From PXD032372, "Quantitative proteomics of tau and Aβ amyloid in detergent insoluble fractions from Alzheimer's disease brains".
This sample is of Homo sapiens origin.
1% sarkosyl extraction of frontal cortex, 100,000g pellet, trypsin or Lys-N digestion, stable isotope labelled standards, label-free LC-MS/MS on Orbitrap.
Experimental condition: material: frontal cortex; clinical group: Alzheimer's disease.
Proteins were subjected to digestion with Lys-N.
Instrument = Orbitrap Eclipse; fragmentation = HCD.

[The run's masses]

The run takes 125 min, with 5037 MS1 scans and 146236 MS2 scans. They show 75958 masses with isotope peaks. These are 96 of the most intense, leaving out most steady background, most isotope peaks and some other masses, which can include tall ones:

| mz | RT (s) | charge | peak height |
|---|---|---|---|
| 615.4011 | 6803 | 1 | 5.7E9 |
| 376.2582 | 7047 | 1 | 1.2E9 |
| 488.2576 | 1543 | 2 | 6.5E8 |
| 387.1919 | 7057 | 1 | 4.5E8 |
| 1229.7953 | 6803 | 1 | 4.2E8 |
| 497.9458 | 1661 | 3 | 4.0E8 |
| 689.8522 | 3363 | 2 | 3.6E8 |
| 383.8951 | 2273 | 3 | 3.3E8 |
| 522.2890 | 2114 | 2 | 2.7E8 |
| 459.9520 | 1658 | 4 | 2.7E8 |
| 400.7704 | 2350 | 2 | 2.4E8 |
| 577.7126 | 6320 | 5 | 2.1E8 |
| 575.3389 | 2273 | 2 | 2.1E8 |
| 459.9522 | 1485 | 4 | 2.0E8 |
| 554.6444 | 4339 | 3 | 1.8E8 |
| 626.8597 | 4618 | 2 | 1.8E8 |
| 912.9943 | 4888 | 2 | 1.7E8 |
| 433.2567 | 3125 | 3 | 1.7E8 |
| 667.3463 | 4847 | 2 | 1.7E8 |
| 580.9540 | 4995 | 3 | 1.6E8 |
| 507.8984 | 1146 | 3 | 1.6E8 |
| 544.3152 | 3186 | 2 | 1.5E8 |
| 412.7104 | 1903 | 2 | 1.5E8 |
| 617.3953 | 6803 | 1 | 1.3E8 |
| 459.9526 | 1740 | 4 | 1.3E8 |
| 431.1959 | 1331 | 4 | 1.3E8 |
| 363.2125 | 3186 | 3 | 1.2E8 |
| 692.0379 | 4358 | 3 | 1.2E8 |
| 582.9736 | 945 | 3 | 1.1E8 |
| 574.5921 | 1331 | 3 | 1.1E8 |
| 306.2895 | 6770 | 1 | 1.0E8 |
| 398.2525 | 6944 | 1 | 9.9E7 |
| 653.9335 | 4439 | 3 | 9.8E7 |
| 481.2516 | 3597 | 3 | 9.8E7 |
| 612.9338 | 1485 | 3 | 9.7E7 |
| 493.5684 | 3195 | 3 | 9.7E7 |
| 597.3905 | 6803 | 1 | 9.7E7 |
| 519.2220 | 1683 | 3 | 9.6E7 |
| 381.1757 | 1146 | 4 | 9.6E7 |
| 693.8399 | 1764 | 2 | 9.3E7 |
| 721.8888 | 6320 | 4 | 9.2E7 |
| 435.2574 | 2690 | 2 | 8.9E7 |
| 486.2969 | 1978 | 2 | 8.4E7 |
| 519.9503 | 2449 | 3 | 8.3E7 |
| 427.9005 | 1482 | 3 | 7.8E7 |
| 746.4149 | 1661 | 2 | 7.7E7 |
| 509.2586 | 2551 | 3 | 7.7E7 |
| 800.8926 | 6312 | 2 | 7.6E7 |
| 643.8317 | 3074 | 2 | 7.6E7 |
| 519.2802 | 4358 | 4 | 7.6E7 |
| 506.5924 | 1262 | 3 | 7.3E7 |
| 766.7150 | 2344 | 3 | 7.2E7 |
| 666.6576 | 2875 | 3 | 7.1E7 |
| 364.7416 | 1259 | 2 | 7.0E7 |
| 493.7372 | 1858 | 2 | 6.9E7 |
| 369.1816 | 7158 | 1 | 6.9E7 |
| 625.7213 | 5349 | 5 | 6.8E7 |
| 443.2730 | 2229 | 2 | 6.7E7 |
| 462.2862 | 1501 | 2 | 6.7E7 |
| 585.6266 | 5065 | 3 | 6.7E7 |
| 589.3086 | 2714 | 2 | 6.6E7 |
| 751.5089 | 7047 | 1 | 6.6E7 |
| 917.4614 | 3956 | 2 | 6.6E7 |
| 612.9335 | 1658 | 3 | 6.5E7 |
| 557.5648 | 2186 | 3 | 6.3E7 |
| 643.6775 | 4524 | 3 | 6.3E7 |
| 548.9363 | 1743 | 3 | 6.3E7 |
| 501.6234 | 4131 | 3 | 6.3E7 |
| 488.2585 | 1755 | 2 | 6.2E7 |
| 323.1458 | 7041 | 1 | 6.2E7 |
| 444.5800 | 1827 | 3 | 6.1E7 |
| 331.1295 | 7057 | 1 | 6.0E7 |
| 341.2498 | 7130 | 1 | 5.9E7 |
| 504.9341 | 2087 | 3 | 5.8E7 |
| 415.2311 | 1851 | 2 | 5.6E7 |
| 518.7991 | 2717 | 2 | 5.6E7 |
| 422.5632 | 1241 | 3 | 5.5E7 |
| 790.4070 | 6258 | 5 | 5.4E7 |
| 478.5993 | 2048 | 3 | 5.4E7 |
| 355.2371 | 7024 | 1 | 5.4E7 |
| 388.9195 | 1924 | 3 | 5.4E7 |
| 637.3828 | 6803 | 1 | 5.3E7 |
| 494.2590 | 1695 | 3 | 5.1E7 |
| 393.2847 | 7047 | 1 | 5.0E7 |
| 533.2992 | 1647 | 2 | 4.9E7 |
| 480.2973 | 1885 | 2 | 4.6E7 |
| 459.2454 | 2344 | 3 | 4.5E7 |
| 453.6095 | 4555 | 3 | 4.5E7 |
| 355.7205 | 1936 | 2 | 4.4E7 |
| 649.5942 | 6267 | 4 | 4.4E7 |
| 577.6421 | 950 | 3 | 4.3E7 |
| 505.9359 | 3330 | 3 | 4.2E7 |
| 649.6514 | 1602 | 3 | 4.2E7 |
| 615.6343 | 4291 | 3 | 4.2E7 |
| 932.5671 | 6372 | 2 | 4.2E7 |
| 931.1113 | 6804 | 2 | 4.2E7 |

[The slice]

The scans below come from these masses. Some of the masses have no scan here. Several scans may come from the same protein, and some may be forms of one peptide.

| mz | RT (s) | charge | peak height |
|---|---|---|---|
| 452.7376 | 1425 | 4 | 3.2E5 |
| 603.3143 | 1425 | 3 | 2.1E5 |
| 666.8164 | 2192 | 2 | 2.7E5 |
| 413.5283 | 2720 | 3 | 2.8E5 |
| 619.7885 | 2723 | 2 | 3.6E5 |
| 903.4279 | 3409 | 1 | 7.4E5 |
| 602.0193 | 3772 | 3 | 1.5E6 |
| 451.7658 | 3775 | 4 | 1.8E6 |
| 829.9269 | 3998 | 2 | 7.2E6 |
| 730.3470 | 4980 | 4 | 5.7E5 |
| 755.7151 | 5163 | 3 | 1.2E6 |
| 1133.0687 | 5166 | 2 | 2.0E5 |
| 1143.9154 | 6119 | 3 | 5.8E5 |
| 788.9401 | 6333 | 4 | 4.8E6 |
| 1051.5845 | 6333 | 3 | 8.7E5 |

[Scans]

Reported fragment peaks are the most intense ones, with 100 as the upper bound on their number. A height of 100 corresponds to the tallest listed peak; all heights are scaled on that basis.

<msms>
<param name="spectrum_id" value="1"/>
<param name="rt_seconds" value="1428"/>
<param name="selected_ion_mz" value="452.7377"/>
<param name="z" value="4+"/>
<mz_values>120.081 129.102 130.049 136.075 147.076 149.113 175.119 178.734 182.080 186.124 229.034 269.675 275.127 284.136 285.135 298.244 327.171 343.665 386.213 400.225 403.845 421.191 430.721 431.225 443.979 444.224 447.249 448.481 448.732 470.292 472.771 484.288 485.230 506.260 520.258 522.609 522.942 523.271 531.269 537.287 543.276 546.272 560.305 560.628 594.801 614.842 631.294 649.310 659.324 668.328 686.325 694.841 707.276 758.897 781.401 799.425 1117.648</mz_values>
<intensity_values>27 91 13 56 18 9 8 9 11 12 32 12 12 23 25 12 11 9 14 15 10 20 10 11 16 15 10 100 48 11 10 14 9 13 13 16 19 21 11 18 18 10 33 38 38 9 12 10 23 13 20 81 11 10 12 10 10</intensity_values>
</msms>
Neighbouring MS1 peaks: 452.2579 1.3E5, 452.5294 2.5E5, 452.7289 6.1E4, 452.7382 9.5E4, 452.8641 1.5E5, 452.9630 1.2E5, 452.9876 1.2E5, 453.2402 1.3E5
Sequence: KYKAEDEVQRERVSA
ID confidence: 99%
Source protein: Heat shock 70 kDa protein 1A (HSPA1A, P0DMV8)
Fragment matches:
imm. Y 136.075
prec-NH3++++ 448.481
prec-NH3++++ 13C 448.732
y8++ 472.771
y13+++ 506.260
y9++ 537.287
b9++ 546.272
y10++ 594.801
y11++ 659.324
y12-NH3++ 686.325
y12++ 694.841
y13++ 758.897

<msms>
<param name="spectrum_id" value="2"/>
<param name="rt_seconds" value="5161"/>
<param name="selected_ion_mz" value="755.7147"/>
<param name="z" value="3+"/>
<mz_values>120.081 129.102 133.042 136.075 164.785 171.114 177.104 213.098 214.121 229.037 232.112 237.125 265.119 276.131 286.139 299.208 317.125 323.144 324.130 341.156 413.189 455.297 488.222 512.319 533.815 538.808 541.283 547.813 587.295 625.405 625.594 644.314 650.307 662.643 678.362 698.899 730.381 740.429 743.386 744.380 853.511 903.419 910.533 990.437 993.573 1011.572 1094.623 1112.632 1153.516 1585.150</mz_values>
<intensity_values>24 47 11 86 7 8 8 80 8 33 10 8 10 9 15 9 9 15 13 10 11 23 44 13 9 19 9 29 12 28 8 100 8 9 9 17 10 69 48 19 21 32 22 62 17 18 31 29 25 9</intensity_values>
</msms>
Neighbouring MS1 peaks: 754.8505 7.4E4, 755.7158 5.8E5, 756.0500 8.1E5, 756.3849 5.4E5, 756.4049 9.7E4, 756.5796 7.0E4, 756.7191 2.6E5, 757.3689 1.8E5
Sequence: KAAAIGIDLGTTYSC(cam)VGVFQHG
ID confidence: 99%
Source protein: Heat shock 70 kDa protein 1A (HSPA1A, P0DMV8)
Fragment matches:
imm. F 120.081
imm. C(cam) 133.042
imm. Y 136.075
IG internal 171.114
y2 213.098
TY-CO internal 237.125
TY internal 265.119
FQ internal 276.131
GID internal 286.139
C(cam)VG internal 317.125
y3-H2O 323.144
y3-NH3 324.130
y3 341.156
b5 455.297
y4 488.222
b6 512.319
b12-H2O++ 547.813
y5 587.295
b7 625.405
y6 644.314
b8 740.429
y7 743.386
b9 853.511
y8 903.419
b10 910.533
y9 990.437
b11-H2O 993.573
b11 1011.572
b12-H2O 1094.623
b12 1112.632
y10 1153.516

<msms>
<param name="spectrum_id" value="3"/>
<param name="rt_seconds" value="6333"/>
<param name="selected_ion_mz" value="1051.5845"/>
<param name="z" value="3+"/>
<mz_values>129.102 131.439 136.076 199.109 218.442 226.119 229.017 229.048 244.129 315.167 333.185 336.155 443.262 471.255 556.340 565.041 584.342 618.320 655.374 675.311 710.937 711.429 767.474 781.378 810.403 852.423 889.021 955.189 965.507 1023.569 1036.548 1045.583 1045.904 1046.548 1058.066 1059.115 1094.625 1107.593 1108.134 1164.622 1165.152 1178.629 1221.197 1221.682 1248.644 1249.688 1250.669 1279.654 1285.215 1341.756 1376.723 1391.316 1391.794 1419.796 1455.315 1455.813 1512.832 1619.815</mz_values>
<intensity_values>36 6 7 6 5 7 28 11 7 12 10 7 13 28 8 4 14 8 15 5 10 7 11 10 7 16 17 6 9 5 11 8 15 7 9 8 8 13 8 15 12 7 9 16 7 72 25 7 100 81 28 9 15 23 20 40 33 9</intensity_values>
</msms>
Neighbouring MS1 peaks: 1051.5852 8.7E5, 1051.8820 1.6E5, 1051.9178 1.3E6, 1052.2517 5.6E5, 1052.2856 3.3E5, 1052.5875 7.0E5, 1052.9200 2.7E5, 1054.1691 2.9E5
Sequence: KDAGVIAGLNVLRIINEPTAAAIAYGLDRTG
ID confidence: 99%
Source protein: Heat shock 70 kDa protein 1A (HSPA1A, P0DMV8)
Fragment matches:
imm. Y 136.076
PT internal 199.109
b2-H2O 226.119
b2 244.129
b3 315.167
y3 333.185
a5 443.262
b5 471.255
b6 584.342
y6 618.320
b7 655.374
b14++ 710.937
b15++ 767.474
y7 781.378
y16++ 810.403
y8 852.423
b17++ 889.021
y9 965.507
b20++ 1023.569
y10 1036.548
prec-H2O+++ 1045.583
prec-NH3+++ 1045.904
y20++ 1058.066
b21++ 1059.115
b22++ 1094.625
y11 1107.593
y22++ 1164.622
y12 1178.629
y23++ 1221.197
y24++ 1249.688
y13 1279.654
y25++ 1285.215
y26++ 1341.756
y14 1376.723
y28++ 1419.796
y29++ 1455.315
y29++ 13C 1455.813
y30++ 1512.832
y16 1619.815

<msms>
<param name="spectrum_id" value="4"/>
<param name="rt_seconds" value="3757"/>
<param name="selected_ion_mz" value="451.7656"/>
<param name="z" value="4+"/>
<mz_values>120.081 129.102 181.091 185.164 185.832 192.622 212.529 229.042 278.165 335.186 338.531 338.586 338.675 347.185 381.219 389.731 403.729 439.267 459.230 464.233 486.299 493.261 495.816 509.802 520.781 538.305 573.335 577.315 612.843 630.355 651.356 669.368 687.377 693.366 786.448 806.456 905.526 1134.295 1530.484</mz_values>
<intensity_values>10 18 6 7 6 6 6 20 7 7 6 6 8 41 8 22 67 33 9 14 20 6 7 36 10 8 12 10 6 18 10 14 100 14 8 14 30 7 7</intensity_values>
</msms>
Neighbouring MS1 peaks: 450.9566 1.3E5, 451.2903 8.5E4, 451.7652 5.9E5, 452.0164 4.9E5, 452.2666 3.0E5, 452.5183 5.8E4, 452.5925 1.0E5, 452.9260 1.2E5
Sequence: KAQIHDLVLVGGSTRIP
ID confidence: 99%
Source protein: Heat shock 70 kDa protein 1A (HSPA1A, P0DMV8)
Fragment matches:
y5-H2O++ 278.165
y7-H2O++ 335.186
b6-NH3++ 338.675
b6++ 347.185
b7++ 403.729
y4 486.299
b9++ 509.802
y5 573.335
y6 630.355
b13-NH3++ 651.356
y7-H2O 669.368
y7 687.377
b6 693.366
y8 786.448
b7 806.456
b8 905.526

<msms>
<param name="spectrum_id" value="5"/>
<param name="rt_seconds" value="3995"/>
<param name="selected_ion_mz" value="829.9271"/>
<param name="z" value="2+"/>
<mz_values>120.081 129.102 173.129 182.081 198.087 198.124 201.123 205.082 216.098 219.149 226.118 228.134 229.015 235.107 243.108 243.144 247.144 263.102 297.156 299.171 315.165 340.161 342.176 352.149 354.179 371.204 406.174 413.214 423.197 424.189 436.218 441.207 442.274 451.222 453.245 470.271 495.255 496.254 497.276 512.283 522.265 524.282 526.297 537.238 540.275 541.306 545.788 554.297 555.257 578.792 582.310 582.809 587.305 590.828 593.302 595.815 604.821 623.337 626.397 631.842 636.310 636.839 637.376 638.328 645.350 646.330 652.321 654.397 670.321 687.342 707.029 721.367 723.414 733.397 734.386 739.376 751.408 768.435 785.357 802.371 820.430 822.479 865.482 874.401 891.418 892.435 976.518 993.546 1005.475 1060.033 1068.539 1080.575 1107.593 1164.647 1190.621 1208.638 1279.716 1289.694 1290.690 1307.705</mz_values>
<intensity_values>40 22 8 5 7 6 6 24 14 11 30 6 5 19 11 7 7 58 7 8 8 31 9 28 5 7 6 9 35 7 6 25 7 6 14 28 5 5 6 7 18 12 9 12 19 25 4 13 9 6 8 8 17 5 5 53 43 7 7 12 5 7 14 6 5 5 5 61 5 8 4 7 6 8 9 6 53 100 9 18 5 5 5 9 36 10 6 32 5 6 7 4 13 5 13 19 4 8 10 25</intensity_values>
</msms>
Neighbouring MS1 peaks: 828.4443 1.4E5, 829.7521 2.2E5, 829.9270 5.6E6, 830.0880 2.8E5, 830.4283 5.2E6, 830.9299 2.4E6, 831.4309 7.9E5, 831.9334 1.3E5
Sequence: KNQVALNPQNTVFDA
ID confidence: 99%
Source protein: Heat shock 70 kDa protein 1A (HSPA1A, P0DMV8)
Fragment matches:
imm. F 120.081
TV-CO internal 173.129
NT-H2O internal 198.087
TV internal 201.123
y2 205.082
NT internal 216.098
VF-CO internal 219.149
b2-NH3 226.118
QV internal 228.134
FD-CO internal 235.107
NQ internal 243.108
b2 243.144
VF internal 247.144
FD internal 263.102
NTV-H2O internal 297.156
QVA internal 299.171
NTV internal 315.165
NPQ internal 340.161
NQV internal 342.176
y3 352.149
b3-NH3 354.179
b3 371.204
NQVA internal 413.214
PQNT internal 441.207
a4 442.274
y4 451.222
b4-NH3 453.245
b4 470.271
b9++ 497.276
b5-NH3 524.282
PQNTV internal 540.275
b5 541.306
b10-NH3++ 545.788
b10++ 554.297
b11-H2O++ 595.815
b11++ 604.821
a6 626.397
b12-H2O++ 645.350
b6 654.397
PQNTVF internal 687.342
b7-NH3 751.408
b7 768.435
b8 865.482
y8-NH3 874.401
y8 891.418
b9-NH3 976.518
b9 993.546
b10 1107.593
b11-H2O 1190.621
b11 1208.638
a12 1279.716
b12-H2O 1289.694
b12-NH3 1290.690
b12 1307.705

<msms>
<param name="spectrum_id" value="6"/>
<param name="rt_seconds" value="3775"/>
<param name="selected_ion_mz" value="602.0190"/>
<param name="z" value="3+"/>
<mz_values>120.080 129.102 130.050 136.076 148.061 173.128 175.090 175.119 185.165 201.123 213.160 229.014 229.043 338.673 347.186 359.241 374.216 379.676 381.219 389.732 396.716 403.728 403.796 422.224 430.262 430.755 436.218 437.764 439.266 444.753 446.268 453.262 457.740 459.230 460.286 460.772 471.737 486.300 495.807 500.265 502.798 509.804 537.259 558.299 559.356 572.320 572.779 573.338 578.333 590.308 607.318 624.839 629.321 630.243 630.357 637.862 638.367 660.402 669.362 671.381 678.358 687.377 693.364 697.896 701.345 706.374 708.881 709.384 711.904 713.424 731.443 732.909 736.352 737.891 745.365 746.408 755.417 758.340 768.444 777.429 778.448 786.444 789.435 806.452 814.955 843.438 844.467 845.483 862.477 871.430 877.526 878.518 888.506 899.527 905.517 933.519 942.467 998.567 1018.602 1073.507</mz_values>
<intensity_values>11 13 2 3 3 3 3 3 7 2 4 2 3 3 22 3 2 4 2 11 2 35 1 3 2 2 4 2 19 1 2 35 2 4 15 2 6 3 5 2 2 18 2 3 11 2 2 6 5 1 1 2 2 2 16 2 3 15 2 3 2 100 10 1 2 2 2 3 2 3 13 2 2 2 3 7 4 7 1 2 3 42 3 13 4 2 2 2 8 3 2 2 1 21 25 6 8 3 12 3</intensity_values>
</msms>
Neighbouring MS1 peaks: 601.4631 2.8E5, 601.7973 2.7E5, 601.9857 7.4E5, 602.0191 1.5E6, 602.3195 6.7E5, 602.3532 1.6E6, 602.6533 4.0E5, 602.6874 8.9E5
The same neutral mass as scan 4, at another charge and at about the same time. Recurring here: that scan's b7++, b8, b9++, y4, y5, y6, y7 and y8.
Sequence: KAQIHDLVLVGGSTRIP
ID confidence: 99%
Source protein: Heat shock 70 kDa protein 1A (HSPA1A, P0DMV8)
Fragment matches:
LV-CO internal 185.165
LV internal 213.160
b6-NH3++ 338.673
b6++ 347.186
b7++ 403.728
b8-NH3++ 444.753
b8++ 453.262
y4 486.300
b9++ 509.804
y5 573.338
b5 578.333
y6 630.357
y7-H2O 669.362
y7 687.377
b6 693.364
y8 786.444
b7 806.452
a8 877.526
y9 899.527
b8 905.517
b9 1018.602

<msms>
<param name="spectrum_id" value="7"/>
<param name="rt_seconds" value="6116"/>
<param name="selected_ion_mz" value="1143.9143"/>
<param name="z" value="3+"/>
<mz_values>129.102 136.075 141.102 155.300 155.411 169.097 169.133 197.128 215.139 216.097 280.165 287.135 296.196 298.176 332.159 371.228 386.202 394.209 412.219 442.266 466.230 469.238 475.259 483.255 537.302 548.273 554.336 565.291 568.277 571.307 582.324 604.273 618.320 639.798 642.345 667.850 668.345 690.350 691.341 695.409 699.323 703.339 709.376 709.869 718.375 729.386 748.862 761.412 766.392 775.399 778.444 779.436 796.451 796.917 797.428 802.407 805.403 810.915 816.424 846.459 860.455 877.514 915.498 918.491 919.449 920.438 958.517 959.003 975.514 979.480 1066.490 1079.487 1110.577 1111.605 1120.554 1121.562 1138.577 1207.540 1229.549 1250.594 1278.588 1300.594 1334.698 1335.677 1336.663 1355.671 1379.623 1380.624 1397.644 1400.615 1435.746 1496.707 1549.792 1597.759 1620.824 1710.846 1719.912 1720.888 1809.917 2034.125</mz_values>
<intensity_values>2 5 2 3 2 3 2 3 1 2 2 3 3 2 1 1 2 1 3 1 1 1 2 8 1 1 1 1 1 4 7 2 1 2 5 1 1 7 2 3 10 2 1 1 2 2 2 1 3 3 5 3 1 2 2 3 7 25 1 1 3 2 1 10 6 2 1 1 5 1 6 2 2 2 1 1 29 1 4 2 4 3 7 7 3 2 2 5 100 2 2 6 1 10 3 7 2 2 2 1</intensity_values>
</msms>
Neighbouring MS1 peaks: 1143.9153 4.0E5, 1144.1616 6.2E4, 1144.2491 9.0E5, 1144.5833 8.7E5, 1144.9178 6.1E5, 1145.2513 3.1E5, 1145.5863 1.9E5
Sequence: KEIAEAYLGYPVTNAVITVPAYFNDSQRQAT
ID confidence: 99%
Source protein: Heat shock 70 kDa protein 1A (HSPA1A, P0DMV8)
Fragment matches:
imm. Y 136.075
PA-CO internal 141.102
PA internal 169.097
PV-CO internal 169.133
PV internal 197.128
IT internal 215.139
TN internal 216.097
PVT-H2O internal 280.165
TNA internal 287.135
PVT internal 298.176
PAY internal 332.159
b3 371.228
VTNA internal 386.202
b7-H2O++ 394.209
PVTN internal 412.219
b4 442.266
y4 475.259
PVTNA internal 483.255
b5 571.307
PVTNAV internal 582.324
b11++ 618.320
b6 642.345
b12++ 667.850
y6 690.350
y12++ 699.323
b13-H2O++ 709.376
b13-NH3++ 709.869
b13++ 718.375
y13++ 748.862
b14-H2O++ 766.392
b14++ 775.399
b15-NH3++ 802.407
b7 805.403
b15++ 810.915
b16++ 860.455
b8 918.491
b18-H2O++ 958.517
b18-NH3++ 959.003
b9 975.514
y9 1066.490
a10 1110.577
b10-H2O 1120.554
b10-NH3 1121.562
b10 1138.577
y10 1229.549
y11 1300.594
b12 1334.698
y12-H2O 1379.623
y12-NH3 1380.624
y12 1397.644
b13 1435.746
y13 1496.707
b14 1549.792
y14 1597.759
b15 1620.824
y15 1710.846
b16 1719.912
y16 1809.917

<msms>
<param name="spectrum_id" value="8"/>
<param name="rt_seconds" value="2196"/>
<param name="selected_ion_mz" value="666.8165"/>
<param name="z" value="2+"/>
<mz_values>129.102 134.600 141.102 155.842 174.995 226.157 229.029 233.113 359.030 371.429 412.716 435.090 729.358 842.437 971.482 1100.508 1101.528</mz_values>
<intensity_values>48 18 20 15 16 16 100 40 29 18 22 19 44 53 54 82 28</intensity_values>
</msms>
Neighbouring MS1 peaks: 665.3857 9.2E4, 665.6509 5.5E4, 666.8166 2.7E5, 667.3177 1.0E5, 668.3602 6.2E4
Sequence: KGGSGSGPTIEEVD
ID confidence: 90%
Source protein: Heat shock 70 kDa protein 1A (HSPA1A, P0DMV8)
Fragment matches:
y2 233.113
b10-H2O++ 412.716
b9 729.358
b10 842.437
b11 971.482
b12 1100.508

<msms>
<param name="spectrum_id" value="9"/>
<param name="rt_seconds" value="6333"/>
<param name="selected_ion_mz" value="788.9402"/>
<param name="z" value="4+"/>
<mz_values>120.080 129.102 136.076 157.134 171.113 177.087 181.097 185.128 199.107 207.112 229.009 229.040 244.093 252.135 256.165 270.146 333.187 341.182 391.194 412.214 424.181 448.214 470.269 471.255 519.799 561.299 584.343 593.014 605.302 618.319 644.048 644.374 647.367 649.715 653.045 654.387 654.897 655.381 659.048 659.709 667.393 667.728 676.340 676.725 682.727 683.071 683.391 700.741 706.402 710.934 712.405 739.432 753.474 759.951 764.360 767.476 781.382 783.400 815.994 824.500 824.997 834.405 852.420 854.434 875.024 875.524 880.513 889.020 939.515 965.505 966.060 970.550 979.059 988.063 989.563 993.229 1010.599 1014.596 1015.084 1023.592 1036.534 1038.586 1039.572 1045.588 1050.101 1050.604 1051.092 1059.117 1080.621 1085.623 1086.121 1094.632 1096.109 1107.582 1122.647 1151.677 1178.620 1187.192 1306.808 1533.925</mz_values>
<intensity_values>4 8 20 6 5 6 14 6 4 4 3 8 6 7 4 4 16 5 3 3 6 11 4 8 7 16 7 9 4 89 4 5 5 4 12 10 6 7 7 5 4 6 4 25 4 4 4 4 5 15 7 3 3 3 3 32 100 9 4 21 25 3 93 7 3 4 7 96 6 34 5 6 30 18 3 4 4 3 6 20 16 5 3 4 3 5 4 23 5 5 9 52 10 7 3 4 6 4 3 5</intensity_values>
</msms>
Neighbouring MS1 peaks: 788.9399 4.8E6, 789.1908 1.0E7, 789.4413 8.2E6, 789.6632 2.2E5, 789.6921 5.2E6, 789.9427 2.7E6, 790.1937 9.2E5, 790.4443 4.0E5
The same neutral mass as scan 3, in a different charge state and at about the same time. Recurring here: that scan's y3, y6, y7, y8, y9, y10, y11 and y12.
Sequence: KDAGVIAGLNVLRIINEPTAAAIAYGLDRTG
ID confidence: 99%
Source protein: Heat shock 70 kDa protein 1A (HSPA1A, P0DMV8)
Fragment matches:
imm. Y 136.076
IA-CO internal 157.134
GL internal 171.113
y2 177.087
PT-H2O internal 181.097
IA internal 185.128
PT internal 199.107
NE internal 244.093
PTA-H2O internal 252.135
AAI internal 256.165
PTA internal 270.146
y3 333.187
PTAA internal 341.182
y7++ 391.194
y4 448.214
b10++ 470.269
b5 471.255
b11++ 519.799
y5 561.299
b6 584.343
b17+++ 593.014
y6 618.319
b13++ 654.387
b7 655.381
b19+++ 659.048
b20+++ 682.727
b21+++ 706.402
b14++ 710.934
b8 712.405
y7-NH3 764.360
b15++ 767.476
y7 781.382
b16-NH3++ 815.994
b16++ 824.500
b16++ 13C 824.997
y8-H2O 834.405
y8 852.420
b17-NH3++ 880.513
b17++ 889.020
b10 939.515
y9 965.505
y29+++ 970.550
b19-H2O++ 979.059
b19++ 988.063
a11 1010.599
b20-H2O++ 1014.596
b20-NH3++ 1015.084
b20++ 1023.592
y10 1036.534
b11 1038.586
b21-H2O++ 1050.101
b21-NH3++ 1050.604
b21++ 1059.117
b22-H2O++ 1085.623
b22-NH3++ 1086.121
b22++ 1094.632
y11 1107.582
b12 1151.677
y12 1178.620
b15 1533.925

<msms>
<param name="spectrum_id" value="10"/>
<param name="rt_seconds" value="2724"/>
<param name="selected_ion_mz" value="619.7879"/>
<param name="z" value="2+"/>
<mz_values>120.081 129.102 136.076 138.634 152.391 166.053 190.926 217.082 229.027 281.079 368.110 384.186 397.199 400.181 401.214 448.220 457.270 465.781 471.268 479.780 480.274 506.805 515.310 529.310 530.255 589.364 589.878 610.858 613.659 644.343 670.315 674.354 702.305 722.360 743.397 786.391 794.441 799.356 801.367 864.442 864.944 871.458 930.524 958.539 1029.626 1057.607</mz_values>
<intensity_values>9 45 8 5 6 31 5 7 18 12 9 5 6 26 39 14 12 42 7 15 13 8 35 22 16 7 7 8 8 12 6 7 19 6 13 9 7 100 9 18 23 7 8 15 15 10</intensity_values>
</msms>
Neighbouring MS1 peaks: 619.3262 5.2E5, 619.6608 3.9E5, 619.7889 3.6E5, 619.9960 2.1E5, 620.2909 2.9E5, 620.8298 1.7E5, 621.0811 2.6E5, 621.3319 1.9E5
Sequence: KFGDPVVQSDM(ox)
ID confidence: 90%
Source protein: Heat shock 70 kDa protein 1A (HSPA1A, P0DMV8)
Fragment matches:
imm. F 120.081
y1 166.053
y2-CH4SO 217.082
y2 281.079
y3 368.110
b4 448.220
b6 644.343
b7 743.397
b8 871.458

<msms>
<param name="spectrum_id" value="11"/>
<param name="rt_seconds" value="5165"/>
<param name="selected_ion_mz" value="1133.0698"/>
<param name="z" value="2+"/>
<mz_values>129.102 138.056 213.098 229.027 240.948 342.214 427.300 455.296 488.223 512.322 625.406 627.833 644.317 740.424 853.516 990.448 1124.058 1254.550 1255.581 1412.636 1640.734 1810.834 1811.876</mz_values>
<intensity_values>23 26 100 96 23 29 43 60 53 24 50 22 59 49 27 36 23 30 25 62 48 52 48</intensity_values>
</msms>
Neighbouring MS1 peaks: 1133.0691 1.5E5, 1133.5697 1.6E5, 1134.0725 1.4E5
Same neutral mass as scan 2, in a different charge state and at about the same time. Recurring here: scan 2's b6, b7, b8, b9, y2, y4, y6 and y9.
Sequence: KAAAIGIDLGTTYSC(cam)VGVFQHG
ID confidence: 99%
Source protein: Heat shock 70 kDa protein 1A (HSPA1A, P0DMV8)
Fragment matches:
y2 213.098
b4 342.214
b5 455.296
y4 488.223
b6 512.322
b7 625.406
y6 644.317
b8 740.424
b9 853.516
y9 990.448
prec-H2O++ 1124.058
y11 1254.550
y13 1412.636
y15 1640.734
y17 1810.834

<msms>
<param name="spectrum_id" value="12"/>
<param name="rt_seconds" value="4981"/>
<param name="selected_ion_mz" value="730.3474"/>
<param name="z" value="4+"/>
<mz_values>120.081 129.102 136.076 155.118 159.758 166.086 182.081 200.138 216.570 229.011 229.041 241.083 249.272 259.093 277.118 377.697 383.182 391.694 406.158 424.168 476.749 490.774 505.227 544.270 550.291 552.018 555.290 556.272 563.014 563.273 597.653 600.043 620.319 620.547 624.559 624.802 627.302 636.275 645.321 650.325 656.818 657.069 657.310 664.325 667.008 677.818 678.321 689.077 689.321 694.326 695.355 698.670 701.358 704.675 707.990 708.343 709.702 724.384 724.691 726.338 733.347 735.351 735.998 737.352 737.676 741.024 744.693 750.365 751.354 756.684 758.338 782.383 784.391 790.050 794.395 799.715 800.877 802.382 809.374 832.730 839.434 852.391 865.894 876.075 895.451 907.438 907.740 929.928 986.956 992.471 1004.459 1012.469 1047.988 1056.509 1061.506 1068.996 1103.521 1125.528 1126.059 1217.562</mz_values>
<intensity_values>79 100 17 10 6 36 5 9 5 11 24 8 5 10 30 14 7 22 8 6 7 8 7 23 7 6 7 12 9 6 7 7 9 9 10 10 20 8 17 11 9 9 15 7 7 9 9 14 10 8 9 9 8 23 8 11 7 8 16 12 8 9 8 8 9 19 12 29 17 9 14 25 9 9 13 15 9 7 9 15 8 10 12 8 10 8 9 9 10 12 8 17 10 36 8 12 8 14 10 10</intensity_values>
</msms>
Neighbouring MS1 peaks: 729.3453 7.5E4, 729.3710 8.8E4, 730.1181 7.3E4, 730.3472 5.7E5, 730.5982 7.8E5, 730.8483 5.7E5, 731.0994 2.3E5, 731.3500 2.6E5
Sequence: KATAGDTHLGGEDFDNRLVNHFVEEF
ID confidence: 90%
Source protein: Heat shock 70 kDa protein 1A (HSPA1A, P0DMV8)
Fragment matches:
imm. F 120.081
y1 166.086
b2 200.138
y2-H2O 277.118
b8-NH3++ 383.182
b8++ 391.694
y3-H2O 406.158
y3 424.168
b10++ 476.749
y4-H2O 505.227
b6 544.270
b13++ 627.302
b7 645.321
b20+++ 704.675
b21+++ 750.365
y12-NH3++ 751.354
b15++ 758.338
b8 782.383
b9 895.451
b11-NH3 992.471
y17++ 1012.469
b20-NH3++ 1047.988
b20++ 1056.509
y18++ 1068.996

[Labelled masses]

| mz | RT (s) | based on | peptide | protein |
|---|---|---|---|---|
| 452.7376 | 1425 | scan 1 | KYKAEDEVQRERVSA | HSPA1A |
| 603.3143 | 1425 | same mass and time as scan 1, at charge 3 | KYKAEDEVQRERVSA | HSPA1A |
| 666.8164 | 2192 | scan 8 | KGGSGSGPTIEEVD | HSPA1A |
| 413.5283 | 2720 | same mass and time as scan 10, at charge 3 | KFGDPVVQSDM(ox) | HSPA1A |
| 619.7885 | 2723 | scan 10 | KFGDPVVQSDM(ox) | HSPA1A |
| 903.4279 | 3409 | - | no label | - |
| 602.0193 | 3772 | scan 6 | KAQIHDLVLVGGSTRIP | HSPA1A |
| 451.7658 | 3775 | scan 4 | KAQIHDLVLVGGSTRIP | HSPA1A |
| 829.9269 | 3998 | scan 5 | KNQVALNPQNTVFDA | HSPA1A |
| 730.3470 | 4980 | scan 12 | KATAGDTHLGGEDFDNRLVNHFVEEF | HSPA1A |
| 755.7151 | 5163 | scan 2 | KAAAIGIDLGTTYSC(cam)VGVFQHG | HSPA1A |
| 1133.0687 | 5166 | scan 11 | KAAAIGIDLGTTYSC(cam)VGVFQHG | HSPA1A |
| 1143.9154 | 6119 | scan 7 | KEIAEAYLGYPVTNAVITVPAYFNDSQRQAT | HSPA1A |
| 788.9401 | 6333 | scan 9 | KDAGVIAGLNVLRIINEPTAAAIAYGLDRTG | HSPA1A |
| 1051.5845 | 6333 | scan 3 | KDAGVIAGLNVLRIINEPTAAAIAYGLDRTG | HSPA1A |

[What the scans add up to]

- Scans 1, 2, 3, 4, 5, 6, 7, 8, 9, 10, 11 and 12: 9 peptides of Heat shock 70 kDa protein 1A (HSPA1A, P0DMV8). These scans cover residues 3-24, 56-70, 77-87, 128-189, 220-245, 328-344, 524-538 and 628-641 of its 641 residues.